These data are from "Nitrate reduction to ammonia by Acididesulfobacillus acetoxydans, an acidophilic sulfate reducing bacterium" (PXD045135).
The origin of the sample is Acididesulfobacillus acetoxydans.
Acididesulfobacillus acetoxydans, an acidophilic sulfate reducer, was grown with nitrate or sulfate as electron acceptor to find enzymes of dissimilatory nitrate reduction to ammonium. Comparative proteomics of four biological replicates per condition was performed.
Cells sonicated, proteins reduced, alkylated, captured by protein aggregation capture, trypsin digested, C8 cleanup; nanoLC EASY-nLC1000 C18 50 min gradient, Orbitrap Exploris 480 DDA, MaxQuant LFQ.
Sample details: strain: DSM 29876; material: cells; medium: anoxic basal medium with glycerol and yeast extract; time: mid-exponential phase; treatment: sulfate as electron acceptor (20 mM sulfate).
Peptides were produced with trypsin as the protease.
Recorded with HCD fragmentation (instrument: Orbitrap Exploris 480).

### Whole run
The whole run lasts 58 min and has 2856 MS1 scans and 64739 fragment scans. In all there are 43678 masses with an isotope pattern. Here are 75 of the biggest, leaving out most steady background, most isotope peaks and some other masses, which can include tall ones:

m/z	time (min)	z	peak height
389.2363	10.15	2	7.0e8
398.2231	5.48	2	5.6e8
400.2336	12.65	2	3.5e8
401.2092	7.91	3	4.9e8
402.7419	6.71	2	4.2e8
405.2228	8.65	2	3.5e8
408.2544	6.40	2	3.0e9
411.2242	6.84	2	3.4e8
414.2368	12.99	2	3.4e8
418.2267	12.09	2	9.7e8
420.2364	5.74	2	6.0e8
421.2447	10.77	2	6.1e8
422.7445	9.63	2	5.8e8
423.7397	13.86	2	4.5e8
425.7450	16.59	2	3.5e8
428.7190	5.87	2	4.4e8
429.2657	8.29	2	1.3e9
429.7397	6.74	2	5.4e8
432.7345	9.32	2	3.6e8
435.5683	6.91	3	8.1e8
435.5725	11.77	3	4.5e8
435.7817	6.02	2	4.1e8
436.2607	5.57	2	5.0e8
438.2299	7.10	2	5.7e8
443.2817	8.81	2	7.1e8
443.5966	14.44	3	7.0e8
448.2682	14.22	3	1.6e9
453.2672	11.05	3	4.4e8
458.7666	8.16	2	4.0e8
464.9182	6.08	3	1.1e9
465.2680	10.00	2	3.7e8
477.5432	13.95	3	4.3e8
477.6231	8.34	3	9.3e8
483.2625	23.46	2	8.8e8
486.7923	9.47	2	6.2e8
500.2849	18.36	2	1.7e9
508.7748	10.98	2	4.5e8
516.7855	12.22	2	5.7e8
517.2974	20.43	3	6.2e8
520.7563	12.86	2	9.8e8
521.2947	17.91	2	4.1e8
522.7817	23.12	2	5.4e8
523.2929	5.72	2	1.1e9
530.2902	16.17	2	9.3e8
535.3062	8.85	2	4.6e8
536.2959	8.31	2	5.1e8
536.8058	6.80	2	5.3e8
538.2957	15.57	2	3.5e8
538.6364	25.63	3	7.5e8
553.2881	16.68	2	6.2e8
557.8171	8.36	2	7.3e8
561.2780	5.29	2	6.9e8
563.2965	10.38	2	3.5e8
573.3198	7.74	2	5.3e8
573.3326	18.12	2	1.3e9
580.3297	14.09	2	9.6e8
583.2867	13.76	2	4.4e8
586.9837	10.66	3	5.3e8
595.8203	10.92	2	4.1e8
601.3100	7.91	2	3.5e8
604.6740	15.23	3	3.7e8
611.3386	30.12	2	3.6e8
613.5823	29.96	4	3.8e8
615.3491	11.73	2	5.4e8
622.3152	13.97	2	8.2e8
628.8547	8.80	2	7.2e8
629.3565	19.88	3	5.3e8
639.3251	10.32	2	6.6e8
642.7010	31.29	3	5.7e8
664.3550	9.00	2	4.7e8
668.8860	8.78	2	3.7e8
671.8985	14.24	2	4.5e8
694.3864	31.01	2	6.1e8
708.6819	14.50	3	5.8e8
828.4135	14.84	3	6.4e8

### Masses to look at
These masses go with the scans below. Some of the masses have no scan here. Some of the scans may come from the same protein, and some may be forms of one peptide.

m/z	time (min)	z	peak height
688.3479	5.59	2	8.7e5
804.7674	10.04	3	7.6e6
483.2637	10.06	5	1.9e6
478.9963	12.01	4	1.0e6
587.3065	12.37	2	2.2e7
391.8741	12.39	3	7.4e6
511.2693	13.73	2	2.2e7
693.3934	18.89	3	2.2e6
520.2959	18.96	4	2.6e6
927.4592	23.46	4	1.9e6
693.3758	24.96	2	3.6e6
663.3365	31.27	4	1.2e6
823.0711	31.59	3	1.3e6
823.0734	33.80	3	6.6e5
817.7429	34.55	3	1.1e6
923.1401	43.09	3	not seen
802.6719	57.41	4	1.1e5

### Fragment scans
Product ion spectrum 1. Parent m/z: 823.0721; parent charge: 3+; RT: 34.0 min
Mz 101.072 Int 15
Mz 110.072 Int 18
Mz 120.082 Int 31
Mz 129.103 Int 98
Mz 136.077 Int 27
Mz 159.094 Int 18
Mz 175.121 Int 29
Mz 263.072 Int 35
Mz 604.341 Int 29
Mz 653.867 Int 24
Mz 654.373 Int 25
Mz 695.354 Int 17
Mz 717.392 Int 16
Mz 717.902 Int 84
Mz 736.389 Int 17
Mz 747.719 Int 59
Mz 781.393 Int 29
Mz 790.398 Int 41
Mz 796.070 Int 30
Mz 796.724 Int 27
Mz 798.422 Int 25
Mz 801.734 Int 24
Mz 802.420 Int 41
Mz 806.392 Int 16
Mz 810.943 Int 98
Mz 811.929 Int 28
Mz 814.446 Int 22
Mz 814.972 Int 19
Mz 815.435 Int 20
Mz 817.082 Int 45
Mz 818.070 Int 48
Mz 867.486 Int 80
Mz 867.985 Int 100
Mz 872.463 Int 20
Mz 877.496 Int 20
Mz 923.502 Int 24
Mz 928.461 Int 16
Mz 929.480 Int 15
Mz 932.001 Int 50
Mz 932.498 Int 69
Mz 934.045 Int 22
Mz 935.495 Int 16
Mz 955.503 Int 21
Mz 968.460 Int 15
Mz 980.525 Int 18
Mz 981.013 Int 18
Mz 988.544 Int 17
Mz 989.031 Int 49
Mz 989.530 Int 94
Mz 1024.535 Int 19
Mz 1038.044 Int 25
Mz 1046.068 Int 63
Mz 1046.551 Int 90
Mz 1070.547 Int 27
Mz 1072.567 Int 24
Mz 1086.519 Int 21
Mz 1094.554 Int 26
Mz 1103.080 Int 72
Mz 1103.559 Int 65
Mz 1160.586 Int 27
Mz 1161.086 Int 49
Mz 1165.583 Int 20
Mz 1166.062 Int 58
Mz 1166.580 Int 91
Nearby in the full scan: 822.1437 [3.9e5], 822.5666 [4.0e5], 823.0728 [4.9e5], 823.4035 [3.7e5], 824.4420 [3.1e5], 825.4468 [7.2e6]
Assignment: M(ox)DNNNELWQVRLDKIEMFR, 99%
From: Lysine--tRNA ligase (lysS, A0A8S0W1U6)
Ion assignments: 101.072 immonium Q | 120.082 immonium F | 159.094 immonium W | 175.121 y(1) | 263.072 b(2) | 604.341 y(9)^2 | 653.867 y(10)^2 | 654.373 y(10)^2 13C | 695.354 y(5) | 717.902 y(11)^2 | 801.734 parent-64^3 | 802.420 y(12)-17^2 | 810.943 y(12)^2 | 817.082 parent-18^3 | 867.486 y(13)^2 | 867.985 y(13)^2 13C | 923.502 y(14)-17^2 | 932.001 y(14)^2 | 932.498 y(14)^2 13C | 980.525 y(15)-17^2 | 989.031 y(15)^2 | 989.530 y(15)^2 13C | 1094.554 y(17)-17^2 | 1103.080 y(17)^2 | 1160.586 y(18)^2 | 1161.086 y(18)^2 13C

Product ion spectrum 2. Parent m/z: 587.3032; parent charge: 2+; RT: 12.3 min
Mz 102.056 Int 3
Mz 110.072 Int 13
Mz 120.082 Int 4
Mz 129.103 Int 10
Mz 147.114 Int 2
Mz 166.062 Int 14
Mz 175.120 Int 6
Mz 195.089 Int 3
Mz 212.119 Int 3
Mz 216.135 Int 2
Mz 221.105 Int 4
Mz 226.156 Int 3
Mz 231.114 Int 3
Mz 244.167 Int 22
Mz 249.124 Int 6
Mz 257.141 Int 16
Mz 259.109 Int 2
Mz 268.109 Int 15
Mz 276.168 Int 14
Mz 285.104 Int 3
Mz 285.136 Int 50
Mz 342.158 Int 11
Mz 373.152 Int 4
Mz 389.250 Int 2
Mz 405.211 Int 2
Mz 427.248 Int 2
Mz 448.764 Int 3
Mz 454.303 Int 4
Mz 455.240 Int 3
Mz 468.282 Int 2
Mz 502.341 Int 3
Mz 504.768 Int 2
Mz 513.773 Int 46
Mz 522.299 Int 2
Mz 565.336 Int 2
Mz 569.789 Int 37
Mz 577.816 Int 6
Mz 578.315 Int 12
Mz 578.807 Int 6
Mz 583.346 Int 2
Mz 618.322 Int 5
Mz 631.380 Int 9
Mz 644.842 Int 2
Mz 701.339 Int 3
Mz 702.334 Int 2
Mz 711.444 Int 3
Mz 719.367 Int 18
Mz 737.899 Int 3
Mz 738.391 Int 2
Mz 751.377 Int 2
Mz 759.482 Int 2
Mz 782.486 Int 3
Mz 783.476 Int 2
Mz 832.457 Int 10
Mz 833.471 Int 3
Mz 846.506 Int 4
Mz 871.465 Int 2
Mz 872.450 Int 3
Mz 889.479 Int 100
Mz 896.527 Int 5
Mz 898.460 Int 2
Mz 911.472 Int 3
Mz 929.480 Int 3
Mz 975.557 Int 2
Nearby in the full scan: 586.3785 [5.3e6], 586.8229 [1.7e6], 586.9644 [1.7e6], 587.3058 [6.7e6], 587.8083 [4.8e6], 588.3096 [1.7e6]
Assignment: FHGLTNVETR, 90%
From: Lysine--tRNA ligase (lysS, A0A8S0W1U6)
Ion assignments: 102.056 immonium E | 110.072 immonium H | 120.082 immonium F | 175.120 y(1) | 195.089 int(HG) | 257.141 a(2) | 276.168 y(2) | 285.136 b(2) | 342.158 b(3) | 405.211 y(3) | 427.248 a(4) | 455.240 b(4) | 504.768 y(9)-18^2 | 513.773 y(9)^2 | 618.322 y(5) | 719.367 y(6) | 832.457 y(7) | 871.465 y(8)-18 | 872.450 y(8)-17 | 889.479 y(8)
Probably co-isolated: EFNAKEPLPK, charge 2, m/z 586.82; its peaks: 147.114 y(1) | 244.167 y(2) | 454.303 y(4) | 583.346 y(5) | 711.444 y(6) | 782.486 y(7) | 896.527 y(8) | 929.480 b(8)

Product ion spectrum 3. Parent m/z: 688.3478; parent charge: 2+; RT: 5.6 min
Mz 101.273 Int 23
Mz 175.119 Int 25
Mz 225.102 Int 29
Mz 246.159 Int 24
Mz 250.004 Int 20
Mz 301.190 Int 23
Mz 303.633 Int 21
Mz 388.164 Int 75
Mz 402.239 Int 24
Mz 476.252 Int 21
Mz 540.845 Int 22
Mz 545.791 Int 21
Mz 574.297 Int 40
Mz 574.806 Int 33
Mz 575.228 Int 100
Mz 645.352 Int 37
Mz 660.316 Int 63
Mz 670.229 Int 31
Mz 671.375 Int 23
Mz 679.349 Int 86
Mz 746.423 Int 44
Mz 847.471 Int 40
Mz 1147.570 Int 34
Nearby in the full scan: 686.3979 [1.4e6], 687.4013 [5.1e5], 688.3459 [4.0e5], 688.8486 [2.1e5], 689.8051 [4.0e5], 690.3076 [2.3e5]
Assignment: EVGNETAAKTEAR, 99%
From: FtsK gamma domain protein (DEACI_2087, A0A8S0X574)
Ion assignments: 175.119 y(1) | 246.159 y(2) | 301.190 int(AKT) | 476.252 y(4) | 545.791 y(10)^2 | 574.297 y(11)^2 | 679.349 parent-18^2 | 746.423 y(7) | 847.471 y(8) | 1147.570 y(11)

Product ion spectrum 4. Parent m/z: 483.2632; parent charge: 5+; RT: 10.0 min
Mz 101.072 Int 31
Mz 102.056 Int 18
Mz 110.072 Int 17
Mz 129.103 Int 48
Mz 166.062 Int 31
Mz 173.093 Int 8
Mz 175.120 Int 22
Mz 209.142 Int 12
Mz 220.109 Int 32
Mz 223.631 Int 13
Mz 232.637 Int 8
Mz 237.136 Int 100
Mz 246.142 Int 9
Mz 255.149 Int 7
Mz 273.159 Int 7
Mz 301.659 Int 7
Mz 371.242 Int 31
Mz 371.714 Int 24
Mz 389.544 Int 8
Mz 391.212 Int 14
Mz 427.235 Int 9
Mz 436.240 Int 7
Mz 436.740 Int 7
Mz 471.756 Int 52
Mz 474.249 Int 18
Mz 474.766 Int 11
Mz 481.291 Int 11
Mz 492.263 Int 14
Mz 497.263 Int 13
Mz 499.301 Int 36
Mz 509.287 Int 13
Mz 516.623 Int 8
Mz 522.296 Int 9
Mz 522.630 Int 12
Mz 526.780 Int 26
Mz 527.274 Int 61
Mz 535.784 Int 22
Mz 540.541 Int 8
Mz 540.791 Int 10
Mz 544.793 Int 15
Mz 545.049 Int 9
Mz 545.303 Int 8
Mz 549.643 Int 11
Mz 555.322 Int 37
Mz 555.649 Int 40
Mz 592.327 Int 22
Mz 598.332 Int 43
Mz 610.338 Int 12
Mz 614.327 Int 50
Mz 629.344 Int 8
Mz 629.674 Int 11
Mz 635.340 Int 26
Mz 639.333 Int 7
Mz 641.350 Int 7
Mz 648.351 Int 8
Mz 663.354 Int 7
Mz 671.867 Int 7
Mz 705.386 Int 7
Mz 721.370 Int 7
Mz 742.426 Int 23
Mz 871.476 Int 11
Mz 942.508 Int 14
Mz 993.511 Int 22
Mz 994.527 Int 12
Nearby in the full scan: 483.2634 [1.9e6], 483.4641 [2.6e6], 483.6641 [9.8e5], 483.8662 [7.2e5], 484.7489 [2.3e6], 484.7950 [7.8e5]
Assignment: VHPGTQEVRPQIQAEKDQPVR, 99%
From: FtsK gamma domain protein (DEACI_2087, A0A8S0X574)
Ion assignments: 101.072 immonium Q | 102.056 immonium E | 110.072 immonium H | 175.120 y(1) | 209.142 a(2) | 237.136 b(2) | 301.659 b(6)-18^2 | 371.242 y(3) | 371.714 y(6)^2 | 391.212 b(4) | 427.235 y(7)-18^2 | 436.240 y(7)^2 | 436.740 y(7)^2 13C | 471.756 y(8)^2 | 474.249 b(5)-18 | 481.291 y(4)-18 | 492.263 b(5) | 499.301 y(4) | 522.296 y(13)^3 | 522.630 y(13)^3 13C | 526.780 y(9)-18^2 | 527.274 y(9)-17^2 | 535.784 y(9)^2 | 555.322 y(14)^3 | 592.327 y(10)^2 | 598.332 y(15)^3 | 614.327 y(5) | 663.354 b(12)-17^2 | 671.867 b(12)^2 | 742.426 y(6) | 871.476 y(7) | 942.508 y(8)

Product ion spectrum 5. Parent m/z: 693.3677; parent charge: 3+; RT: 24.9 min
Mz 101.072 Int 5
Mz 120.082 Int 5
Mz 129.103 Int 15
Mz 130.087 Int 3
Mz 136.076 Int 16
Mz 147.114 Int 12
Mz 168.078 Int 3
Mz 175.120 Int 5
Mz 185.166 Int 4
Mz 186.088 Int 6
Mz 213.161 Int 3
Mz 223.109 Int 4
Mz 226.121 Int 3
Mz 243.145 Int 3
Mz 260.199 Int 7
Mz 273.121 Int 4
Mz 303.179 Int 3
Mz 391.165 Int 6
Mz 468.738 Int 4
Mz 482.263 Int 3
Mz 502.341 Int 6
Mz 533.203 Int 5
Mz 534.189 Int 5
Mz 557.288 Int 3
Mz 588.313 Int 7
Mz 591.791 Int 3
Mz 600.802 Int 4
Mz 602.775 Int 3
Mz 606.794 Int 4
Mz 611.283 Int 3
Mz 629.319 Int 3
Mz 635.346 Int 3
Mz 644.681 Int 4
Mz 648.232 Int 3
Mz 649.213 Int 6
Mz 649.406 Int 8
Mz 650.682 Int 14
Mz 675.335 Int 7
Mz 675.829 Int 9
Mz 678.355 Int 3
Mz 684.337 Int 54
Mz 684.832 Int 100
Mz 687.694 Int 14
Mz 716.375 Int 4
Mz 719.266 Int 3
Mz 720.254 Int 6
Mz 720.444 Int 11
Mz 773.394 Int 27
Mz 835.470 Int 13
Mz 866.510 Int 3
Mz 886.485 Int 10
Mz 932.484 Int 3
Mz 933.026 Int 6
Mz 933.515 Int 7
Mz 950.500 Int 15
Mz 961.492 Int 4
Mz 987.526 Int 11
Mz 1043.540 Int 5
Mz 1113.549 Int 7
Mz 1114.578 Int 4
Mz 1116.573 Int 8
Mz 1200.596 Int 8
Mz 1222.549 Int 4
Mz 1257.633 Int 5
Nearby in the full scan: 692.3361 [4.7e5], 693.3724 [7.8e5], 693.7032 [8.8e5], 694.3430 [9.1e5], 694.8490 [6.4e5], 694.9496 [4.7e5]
Assignment: no peptide assigned

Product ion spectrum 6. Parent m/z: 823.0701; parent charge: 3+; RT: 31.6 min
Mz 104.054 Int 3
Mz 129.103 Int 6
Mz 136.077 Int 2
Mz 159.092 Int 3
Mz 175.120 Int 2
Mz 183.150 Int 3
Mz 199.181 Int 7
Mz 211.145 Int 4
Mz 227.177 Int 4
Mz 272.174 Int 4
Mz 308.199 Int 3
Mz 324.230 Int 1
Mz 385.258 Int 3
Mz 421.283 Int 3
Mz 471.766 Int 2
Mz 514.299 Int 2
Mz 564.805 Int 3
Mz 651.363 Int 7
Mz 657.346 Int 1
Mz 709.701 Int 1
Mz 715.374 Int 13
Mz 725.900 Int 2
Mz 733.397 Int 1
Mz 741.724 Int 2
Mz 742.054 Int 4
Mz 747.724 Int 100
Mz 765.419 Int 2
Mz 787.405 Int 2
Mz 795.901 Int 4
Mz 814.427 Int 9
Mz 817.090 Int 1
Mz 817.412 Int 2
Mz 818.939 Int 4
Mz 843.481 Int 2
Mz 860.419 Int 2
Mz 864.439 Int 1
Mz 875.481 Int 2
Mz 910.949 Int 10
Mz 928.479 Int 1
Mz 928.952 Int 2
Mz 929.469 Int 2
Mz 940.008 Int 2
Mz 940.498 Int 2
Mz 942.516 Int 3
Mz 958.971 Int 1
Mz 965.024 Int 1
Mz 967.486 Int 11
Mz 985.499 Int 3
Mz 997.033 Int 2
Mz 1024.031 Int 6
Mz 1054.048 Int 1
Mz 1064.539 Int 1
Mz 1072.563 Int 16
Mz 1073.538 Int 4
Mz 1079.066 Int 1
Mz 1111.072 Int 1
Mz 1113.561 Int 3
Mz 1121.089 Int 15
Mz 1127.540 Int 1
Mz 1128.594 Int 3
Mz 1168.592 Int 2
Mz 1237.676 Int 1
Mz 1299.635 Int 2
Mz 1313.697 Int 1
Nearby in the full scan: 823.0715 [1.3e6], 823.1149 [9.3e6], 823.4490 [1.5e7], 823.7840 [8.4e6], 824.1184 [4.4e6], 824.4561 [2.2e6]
Assignment: MDNNNELWQVRLDKIEM(ox)FR, 90%
From: Lysine--tRNA ligase (lysS, A0A8S0W1U6)
Ion assignments: 104.054 immonium M | 159.092 immonium W | 175.120 y(1) | 725.900 y(11)^2 | 818.939 y(12)^2 | 843.481 y(13)-64^2 | 875.481 y(13)^2 | 940.008 y(14)^2 | 965.024 y(15)-64^2 | 997.033 y(15)^2 | 1054.048 y(16)^2 | 1079.066 y(17)-64^2 | 1111.072 y(17)^2 | 1168.592 y(18)^2
Probably co-isolated: LLPPIITENYGQWKYHEIPR, charge 3, m/z 823.11; its peaks: 227.177 b(2) | 272.174 y(2) | 324.230 b(3) | 385.258 y(3) | 421.283 b(4) | 514.299 y(4) | 651.363 y(5) | 814.427 y(6) | 942.516 y(7)

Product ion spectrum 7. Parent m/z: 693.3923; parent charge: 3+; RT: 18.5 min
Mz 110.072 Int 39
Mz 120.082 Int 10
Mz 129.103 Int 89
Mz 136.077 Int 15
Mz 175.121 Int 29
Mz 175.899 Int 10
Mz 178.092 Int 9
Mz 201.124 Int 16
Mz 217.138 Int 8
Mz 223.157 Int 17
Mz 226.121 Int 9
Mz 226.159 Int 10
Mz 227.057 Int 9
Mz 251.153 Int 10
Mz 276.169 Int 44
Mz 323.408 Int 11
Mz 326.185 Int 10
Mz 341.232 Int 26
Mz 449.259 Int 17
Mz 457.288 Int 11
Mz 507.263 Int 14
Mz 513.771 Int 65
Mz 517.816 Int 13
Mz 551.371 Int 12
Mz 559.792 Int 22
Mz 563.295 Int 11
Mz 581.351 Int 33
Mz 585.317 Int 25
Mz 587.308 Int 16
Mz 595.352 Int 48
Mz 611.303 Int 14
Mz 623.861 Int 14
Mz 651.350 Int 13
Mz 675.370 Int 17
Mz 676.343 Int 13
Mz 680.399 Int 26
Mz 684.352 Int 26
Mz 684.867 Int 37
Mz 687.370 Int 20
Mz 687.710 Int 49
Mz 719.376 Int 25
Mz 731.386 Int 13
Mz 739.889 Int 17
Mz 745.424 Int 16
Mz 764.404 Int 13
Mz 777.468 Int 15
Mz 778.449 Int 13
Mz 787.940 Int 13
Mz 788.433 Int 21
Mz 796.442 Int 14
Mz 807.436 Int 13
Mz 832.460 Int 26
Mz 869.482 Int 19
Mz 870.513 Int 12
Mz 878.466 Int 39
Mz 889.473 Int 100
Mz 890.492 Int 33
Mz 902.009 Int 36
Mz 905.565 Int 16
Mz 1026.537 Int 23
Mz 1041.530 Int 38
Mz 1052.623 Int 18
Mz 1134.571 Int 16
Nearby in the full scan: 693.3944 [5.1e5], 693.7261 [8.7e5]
Compared with scan 2, this peptide measures about 904.56 Da heavier. Shared peaks include scan 2's y(1), y(2), y(6), y(7), y(8) and y(9)^2.
Assignment: ALRPLPEKFHGLTNVETR, 99%
From: Lysine--tRNA ligase (lysS, A0A8S0W1U6)
Ion assignments: 110.072 immonium H | 120.082 immonium F | 175.121 y(1) | 276.169 y(2) | 341.232 b(3) | 513.771 y(9)^2 | 517.816 b(9)-18^2 | 551.371 b(5) | 587.308 y(10)^2 | 595.352 b(10)^2 | 623.861 b(11)^2 | 651.350 y(11)^2 | 680.399 b(12)^2 | 687.710 parent-17^3 | 719.376 y(6) | 764.404 y(13)^2 | 777.468 b(7) | 787.940 b(14)^2 | 832.460 y(7) | 869.482 y(15)^2 | 889.473 y(8) | 902.009 b(16)^2 | 905.565 b(8) | 1026.537 y(9) | 1052.623 b(9)

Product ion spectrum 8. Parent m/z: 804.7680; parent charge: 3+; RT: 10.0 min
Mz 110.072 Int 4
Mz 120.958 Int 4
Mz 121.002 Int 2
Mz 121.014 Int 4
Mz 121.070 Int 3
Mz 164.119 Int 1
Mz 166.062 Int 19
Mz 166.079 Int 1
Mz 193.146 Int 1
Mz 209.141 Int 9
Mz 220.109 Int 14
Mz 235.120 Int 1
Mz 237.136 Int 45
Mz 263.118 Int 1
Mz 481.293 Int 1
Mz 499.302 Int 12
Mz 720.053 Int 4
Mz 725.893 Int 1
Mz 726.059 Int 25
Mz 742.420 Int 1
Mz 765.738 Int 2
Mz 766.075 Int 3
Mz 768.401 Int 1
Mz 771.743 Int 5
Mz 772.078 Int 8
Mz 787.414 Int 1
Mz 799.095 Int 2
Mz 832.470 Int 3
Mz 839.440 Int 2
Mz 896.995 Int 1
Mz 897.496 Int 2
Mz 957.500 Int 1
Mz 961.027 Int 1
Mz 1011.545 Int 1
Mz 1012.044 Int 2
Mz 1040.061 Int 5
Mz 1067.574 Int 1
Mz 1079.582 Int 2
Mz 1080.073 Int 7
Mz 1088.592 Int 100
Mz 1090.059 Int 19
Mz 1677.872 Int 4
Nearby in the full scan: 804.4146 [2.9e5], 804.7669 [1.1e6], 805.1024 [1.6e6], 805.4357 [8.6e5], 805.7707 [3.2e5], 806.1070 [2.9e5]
Same neutral mass as scan 4, at another charge and at about the same time. Recurring here: scan 4's b(2), y(4) and y(6).
Assignment: VHPGTQEVRPQIQAEKDQPVR, 90%
From: FtsK gamma domain protein (DEACI_2087, A0A8S0X574)
Ion assignments: 110.072 immonium H | 209.141 a(2) | 235.120 int(HP) | 237.136 b(2) | 481.293 y(4)-18 | 499.302 y(4) | 726.059 y(19)^3 | 742.420 y(6) | 771.743 y(20)^3 | 772.078 y(20)^3 13C | 799.095 parent-17^3 | 832.470 y(14)^2 | 896.995 y(15)^2 | 897.496 y(15)^2 13C | 957.500 b(17)^2 | 961.027 y(16)^2 | 1011.545 y(17)^2 | 1012.044 y(17)^2 13C | 1040.061 y(18)^2 | 1079.582 y(19)-18^2 | 1080.073 y(19)-17^2 | 1088.592 y(19)^2

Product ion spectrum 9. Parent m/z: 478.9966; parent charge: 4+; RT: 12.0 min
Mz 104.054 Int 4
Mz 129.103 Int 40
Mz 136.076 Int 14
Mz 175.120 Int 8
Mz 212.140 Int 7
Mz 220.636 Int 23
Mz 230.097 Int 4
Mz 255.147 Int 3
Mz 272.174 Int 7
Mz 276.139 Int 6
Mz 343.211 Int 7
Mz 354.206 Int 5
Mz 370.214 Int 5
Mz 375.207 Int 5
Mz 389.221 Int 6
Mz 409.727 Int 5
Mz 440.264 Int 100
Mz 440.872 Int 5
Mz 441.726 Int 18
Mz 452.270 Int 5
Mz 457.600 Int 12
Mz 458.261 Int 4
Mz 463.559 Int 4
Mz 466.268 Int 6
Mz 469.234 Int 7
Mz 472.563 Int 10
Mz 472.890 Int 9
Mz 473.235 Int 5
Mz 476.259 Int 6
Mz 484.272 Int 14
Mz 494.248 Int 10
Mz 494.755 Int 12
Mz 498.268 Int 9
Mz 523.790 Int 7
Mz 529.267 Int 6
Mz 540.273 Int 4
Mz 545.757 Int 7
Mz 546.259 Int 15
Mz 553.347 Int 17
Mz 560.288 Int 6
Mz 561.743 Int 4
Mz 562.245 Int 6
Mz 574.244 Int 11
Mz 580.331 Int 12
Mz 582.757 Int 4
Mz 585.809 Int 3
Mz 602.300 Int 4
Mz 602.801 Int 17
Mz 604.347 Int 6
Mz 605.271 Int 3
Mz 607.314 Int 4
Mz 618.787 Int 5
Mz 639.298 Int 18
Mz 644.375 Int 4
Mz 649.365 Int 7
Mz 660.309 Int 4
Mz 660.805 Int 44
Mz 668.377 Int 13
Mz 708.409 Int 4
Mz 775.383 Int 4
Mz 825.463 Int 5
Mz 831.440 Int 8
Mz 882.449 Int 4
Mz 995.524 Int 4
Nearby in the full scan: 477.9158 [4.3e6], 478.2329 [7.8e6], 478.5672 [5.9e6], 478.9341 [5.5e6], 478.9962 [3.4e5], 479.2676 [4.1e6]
Assignment: AYFREVGNETAAKTEAR, 90%
From: FtsK gamma domain protein (DEACI_2087, A0A8S0X574)
Ion assignments: 136.076 immonium Y | 175.120 y(1) | 469.234 b(8)^2 | 560.288 y(15)^3 | 604.347 y(5)
Probably co-isolated: M(ox)KISKYDLPAPR, charge 3, m/z 478.93; its peaks: 272.174 y(2) | 276.139 b(2) | 343.211 y(3) | 389.221 b(3) | 440.264 y(4) | 553.347 y(5) | 668.377 y(6) | 831.440 y(7) | 995.524 b(8)

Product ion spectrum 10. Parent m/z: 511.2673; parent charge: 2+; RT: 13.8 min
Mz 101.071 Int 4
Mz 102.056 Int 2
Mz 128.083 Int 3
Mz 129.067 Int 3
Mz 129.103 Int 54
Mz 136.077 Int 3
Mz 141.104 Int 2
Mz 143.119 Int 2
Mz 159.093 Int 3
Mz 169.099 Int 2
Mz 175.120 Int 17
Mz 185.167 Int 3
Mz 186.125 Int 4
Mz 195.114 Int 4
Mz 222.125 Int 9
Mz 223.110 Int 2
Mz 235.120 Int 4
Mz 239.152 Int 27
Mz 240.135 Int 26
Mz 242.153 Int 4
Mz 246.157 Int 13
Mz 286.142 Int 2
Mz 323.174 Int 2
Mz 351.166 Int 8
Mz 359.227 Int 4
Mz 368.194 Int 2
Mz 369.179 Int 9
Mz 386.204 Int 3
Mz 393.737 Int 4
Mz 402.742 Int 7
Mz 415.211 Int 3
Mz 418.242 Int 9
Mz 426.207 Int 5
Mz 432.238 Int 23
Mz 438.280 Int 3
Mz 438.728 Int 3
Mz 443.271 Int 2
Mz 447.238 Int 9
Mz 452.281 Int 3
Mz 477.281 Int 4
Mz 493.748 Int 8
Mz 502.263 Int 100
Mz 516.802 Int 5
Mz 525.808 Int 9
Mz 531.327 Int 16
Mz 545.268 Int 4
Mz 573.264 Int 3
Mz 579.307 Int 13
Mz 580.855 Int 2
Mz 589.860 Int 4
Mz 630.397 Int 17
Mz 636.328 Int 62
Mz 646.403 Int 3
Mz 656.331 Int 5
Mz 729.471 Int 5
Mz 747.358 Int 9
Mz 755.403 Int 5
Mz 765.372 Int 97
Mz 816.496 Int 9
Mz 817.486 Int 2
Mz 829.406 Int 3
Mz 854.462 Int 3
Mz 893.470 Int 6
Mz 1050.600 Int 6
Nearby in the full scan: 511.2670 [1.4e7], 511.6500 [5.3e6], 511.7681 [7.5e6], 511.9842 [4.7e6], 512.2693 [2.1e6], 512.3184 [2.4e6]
Assignment: QKEGFWAR, 99%
From: FtsK gamma domain protein (DEACI_2087, A0A8S0X574)
Ion assignments: 101.071 a(1) | 102.056 immonium E | 159.093 immonium W | 175.120 y(1) | 239.152 b(2)-18 | 240.135 b(2)-17 | 246.157 y(2) | 368.194 b(3)-18 | 369.179 b(3)-17 | 386.204 b(3) | 415.211 y(3)-17 | 432.238 y(3) | 438.728 y(7)-17^2 | 447.238 y(7)^2 | 502.263 parent-18^2 | 573.264 b(5)-17 | 579.307 y(4) | 636.328 y(5) | 747.358 y(6)-18 | 765.372 y(6) | 829.406 b(7)-18 | 893.470 y(7)
Probably co-isolated: AGIIKPHSVVITAAR, charge 3, m/z 511.65; its peaks: 129.067 b(2) | 242.153 b(3) | 418.242 y(4) | 531.327 y(5) | 630.397 y(6) | 816.496 y(8)

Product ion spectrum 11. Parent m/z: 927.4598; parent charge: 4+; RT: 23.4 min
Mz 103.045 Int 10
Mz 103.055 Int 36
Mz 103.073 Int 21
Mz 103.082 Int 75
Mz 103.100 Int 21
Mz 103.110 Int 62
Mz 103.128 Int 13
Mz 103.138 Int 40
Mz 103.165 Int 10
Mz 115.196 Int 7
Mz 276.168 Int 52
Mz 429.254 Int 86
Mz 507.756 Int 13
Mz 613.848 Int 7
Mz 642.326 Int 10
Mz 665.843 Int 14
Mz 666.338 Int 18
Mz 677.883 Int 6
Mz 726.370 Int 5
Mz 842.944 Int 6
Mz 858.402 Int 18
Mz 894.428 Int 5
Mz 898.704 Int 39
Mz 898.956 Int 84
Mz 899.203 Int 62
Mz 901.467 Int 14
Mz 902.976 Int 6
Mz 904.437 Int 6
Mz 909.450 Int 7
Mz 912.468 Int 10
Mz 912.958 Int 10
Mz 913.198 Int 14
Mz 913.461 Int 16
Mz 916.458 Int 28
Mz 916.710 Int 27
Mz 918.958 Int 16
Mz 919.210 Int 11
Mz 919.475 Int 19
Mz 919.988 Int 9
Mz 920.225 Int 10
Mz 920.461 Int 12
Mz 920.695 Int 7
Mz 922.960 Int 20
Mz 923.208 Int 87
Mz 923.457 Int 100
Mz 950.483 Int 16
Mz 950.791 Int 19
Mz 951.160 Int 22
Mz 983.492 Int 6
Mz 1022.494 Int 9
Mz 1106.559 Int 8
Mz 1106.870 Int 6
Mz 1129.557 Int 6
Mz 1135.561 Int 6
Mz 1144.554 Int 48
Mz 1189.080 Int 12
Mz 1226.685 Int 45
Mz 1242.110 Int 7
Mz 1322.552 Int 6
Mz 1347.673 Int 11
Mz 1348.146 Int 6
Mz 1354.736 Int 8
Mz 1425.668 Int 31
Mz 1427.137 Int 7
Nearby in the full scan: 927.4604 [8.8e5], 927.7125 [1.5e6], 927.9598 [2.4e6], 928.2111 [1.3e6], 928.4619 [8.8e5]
Assignment: DRGLAETDRPLPEYEGTLFSESPSSDKRAPETR, 60%; anything else, 40%
From: FtsK gamma domain protein (DEACI_2087, A0A8S0X574), if the peptide is right
Ion assignments: 276.168 y(2) | 429.254 y(7)^2 | 507.756 b(9)^2 | 642.326 b(6) | 665.843 y(12)^2 | 858.402 b(8) | 898.704 y(32)^4 | 898.956 y(32)^4 13C | 899.203 y(32)^4 13C2 | 922.960 parent-18^4 | 923.208 parent-17^4 | 923.457 parent-17^4 13C | 950.483 y(25)^3 | 950.791 b(26)^3 | 1022.494 y(27)^3 | 1129.557 y(10)-17 | 1144.554 b(31)^3 | 1189.080 b(21)^2 | 1242.110 y(22)^2 | 1425.668 b(26)^2

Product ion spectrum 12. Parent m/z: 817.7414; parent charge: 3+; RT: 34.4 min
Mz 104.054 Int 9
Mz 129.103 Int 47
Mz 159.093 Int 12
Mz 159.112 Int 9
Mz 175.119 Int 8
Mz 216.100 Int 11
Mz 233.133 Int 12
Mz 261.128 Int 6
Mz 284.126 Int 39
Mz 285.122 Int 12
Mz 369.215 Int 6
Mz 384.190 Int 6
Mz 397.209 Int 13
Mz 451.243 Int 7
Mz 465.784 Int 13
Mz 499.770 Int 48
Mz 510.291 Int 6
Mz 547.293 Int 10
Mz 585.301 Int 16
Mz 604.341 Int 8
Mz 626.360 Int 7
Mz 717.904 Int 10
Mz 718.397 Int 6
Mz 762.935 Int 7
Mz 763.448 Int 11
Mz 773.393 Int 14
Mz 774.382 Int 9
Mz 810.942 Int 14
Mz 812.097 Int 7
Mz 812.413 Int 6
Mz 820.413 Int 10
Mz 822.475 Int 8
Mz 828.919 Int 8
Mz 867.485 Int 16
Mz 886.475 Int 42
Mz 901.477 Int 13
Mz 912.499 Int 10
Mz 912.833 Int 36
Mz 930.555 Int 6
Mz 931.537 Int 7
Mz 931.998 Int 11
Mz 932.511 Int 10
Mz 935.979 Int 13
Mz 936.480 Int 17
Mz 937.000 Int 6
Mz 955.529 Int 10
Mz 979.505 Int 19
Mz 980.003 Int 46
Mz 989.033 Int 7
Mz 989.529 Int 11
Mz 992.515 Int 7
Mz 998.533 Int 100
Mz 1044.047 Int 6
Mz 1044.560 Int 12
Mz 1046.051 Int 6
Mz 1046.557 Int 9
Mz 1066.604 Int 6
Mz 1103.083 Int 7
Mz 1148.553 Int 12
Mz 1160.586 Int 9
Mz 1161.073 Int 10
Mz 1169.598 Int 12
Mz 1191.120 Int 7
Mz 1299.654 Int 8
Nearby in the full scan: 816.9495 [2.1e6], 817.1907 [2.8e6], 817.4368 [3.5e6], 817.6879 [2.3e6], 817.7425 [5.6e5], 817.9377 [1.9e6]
Compared with scan 6, this peptide measures about 15.99 Da lighter. Shared peaks include scan 6's y(1). Shifted by that mass, divided by the ion's charge: that scan's y(11)^2 to 717.904, y(12)^2 to 810.942, y(13)^2 to 867.485, y(14)^2 to 931.998, y(15)^2 to 989.033.
Assignment: MDNNNELWQVRLDKIEMFR, 99%
From: Lysine--tRNA ligase (lysS, A0A8S0W1U6)
Ion assignments: 104.054 immonium M | 159.093 immonium W | 175.119 y(1) | 604.341 y(9)^2 | 717.904 y(11)^2 | 810.942 y(12)^2 | 867.485 y(13)^2 | 931.998 y(14)^2 | 989.033 y(15)^2 | 989.529 y(15)^2 13C | 1046.051 y(16)^2 | 1046.557 y(16)^2 13C | 1103.083 y(17)^2 | 1160.586 y(18)^2
Probably co-isolated: M(ox)ISKAPEIPADIITLDLEDSVPPAEKETAR, charge 4, m/z 817.18; its peaks: 261.128 b(2) | 547.293 b(5) | 773.393 b(7) | 886.475 b(8) | 901.477 y(8) | 998.533 y(9) | 1169.598 b(11) | 1299.654 y(12)

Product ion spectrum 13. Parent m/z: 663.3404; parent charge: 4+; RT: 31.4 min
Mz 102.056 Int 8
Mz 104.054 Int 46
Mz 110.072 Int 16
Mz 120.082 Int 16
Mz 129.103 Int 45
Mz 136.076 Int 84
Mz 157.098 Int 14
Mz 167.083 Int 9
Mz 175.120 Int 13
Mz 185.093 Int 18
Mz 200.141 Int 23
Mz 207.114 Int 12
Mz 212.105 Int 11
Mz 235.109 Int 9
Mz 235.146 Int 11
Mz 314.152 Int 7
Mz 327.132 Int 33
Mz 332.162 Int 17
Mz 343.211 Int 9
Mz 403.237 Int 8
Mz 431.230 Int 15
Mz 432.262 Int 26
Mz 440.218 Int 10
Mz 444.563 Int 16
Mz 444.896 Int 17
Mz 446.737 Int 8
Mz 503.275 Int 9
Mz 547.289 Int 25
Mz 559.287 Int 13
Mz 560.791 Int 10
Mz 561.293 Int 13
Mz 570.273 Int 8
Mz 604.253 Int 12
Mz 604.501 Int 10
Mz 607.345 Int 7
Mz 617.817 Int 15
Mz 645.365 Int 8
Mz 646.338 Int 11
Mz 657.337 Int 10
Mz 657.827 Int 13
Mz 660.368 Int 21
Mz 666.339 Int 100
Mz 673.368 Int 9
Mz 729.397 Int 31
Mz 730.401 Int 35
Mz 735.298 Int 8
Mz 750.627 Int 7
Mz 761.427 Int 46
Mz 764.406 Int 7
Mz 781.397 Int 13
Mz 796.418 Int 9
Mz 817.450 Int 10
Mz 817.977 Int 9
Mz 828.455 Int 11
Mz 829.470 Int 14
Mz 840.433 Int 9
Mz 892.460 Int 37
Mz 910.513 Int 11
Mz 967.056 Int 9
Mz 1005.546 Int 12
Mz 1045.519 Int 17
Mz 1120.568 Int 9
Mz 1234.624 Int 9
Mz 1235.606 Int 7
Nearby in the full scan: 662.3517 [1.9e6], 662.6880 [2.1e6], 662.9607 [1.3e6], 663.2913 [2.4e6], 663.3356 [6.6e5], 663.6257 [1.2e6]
Relative to scan 12, the neutral mass is about 199.13 Da heavier. Moved by the same mass, divided by the ion's charge: scan 12's y(11)^2 to 817.450 (y(13)^2 here), y(12)^2 to 910.513 (y(14)^2 here), y(13)^2 to 967.056 (y(15)^2 here).
Assignment: MDNNNELWQVRLDKIEMFRAK, 60%; anything else, 40%
From: Lysine--tRNA ligase (lysS, A0A8S0W1U6), if the peptide is right
Ion assignments: 102.056 immonium E | 104.054 immonium M | 120.082 immonium F | 129.103 y(1)-18 | 200.141 y(2)-18 | 503.275 y(8)-17^2 | 560.791 y(9)-17^2 | 561.293 y(9)-17^2 13C | 607.345 y(14)^3 | 781.397 y(6) | 817.450 y(13)^2 | 840.433 y(20)^3 | 910.513 y(14)^2 | 967.056 y(15)^2 | 1005.546 y(8)-17 | 1120.568 y(9)-17

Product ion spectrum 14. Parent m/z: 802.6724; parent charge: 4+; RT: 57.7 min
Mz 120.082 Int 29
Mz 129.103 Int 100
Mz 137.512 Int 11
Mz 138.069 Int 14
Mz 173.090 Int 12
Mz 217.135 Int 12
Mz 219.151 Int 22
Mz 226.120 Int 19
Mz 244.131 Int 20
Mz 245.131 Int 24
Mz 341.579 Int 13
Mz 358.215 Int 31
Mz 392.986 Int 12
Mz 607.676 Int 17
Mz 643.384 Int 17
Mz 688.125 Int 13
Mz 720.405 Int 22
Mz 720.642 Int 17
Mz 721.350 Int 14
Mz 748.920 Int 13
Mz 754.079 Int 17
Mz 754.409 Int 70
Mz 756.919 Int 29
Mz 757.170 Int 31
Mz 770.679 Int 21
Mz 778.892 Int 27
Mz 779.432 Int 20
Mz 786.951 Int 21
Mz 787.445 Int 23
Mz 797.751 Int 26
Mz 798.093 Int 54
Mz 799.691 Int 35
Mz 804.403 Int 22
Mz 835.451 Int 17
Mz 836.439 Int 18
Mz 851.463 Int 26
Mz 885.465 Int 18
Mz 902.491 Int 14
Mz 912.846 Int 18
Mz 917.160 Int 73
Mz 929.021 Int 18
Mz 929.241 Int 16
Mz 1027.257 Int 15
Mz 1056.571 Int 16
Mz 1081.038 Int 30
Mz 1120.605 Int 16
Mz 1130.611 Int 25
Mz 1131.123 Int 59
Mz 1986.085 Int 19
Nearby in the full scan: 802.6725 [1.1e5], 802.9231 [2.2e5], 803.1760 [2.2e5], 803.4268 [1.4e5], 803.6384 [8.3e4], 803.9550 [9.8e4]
Assignment: not identified

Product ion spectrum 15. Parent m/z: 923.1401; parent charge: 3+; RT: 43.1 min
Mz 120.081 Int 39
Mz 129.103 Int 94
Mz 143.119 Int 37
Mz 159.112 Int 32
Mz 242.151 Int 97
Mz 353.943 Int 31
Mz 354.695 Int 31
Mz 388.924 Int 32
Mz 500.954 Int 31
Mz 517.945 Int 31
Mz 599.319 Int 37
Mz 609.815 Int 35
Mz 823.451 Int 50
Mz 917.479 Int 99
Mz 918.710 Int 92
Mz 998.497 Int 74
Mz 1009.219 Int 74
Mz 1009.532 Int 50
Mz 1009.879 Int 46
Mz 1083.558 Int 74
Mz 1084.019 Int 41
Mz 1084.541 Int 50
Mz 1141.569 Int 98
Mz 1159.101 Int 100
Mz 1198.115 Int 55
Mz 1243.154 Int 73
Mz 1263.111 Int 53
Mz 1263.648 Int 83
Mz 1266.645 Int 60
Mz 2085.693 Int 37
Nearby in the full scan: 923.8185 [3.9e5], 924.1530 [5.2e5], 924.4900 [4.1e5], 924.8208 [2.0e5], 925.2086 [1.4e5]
Assignment: LQMLDGILEYSGIDFRTVPDEAGAR as its M+1 isotope, 60%; anything else, 40%
From: Lysine--tRNA ligase (lysS, A0A8S0W1U6), if the peptide is right
Ion assignments: 120.081 immonium F | 242.151 b(2) | 609.815 y(11)^2 | 917.479 b(16)-18^2 | 998.497 y(18)^2 | 1083.558 y(20)^2 | 1263.111 y(23)^2 | 1263.648 b(11)

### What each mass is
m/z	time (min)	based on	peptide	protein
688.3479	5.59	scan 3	EVGNETAAKTEAR	FtsK gamma domain protein (A0A8S0X574)
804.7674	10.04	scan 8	VHPGTQEVRPQIQAEKDQPVR	FtsK gamma domain protein (A0A8S0X574)
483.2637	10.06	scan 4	VHPGTQEVRPQIQAEKDQPVR	FtsK gamma domain protein (A0A8S0X574)
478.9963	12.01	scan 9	AYFREVGNETAAKTEAR	FtsK gamma domain protein (A0A8S0X574)
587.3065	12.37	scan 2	FHGLTNVETR	lysS
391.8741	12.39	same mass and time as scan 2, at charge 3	FHGLTNVETR	lysS
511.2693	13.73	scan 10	QKEGFWAR	FtsK gamma domain protein (A0A8S0X574)
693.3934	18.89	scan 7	ALRPLPEKFHGLTNVETR	lysS
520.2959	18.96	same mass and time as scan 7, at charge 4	ALRPLPEKFHGLTNVETR	lysS
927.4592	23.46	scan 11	DRGLAETDRPLPEYEGTLFSESPSSDKRAPETR (uncertain)	FtsK gamma domain protein (A0A8S0X574), if the peptide is right
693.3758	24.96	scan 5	unknown	-
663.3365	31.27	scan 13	MDNNNELWQVRLDKIEMFRAK (uncertain)	lysS, if the peptide is right
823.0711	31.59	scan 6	MDNNNELWQVRLDKIEM(ox)FR	lysS
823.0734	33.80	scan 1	M(ox)DNNNELWQVRLDKIEMFR	lysS
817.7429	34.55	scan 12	MDNNNELWQVRLDKIEMFR	lysS
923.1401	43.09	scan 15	LQMLDGILEYSGIDFRTVPDEAGAR as its M+1 isotope (uncertain)	lysS, if the peptide is right
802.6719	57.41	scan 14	unknown	-

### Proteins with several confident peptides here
- Scans 1, 2, 6, 7 and 12: 3 peptides of Lysine--tRNA ligase (lysS, A0A8S0W1U6). These scans cover residues 1-19 and 131-148 of its 492 residues. Scans 13 and 15 may belong here too.
- Scans 3, 4, 8, 9 and 10: 4 peptides of FtsK gamma domain protein (DEACI_2087, A0A8S0X574). These scans cover residues 173-180 and 270-307 of its 481 residues. Scan 11 may belong here too.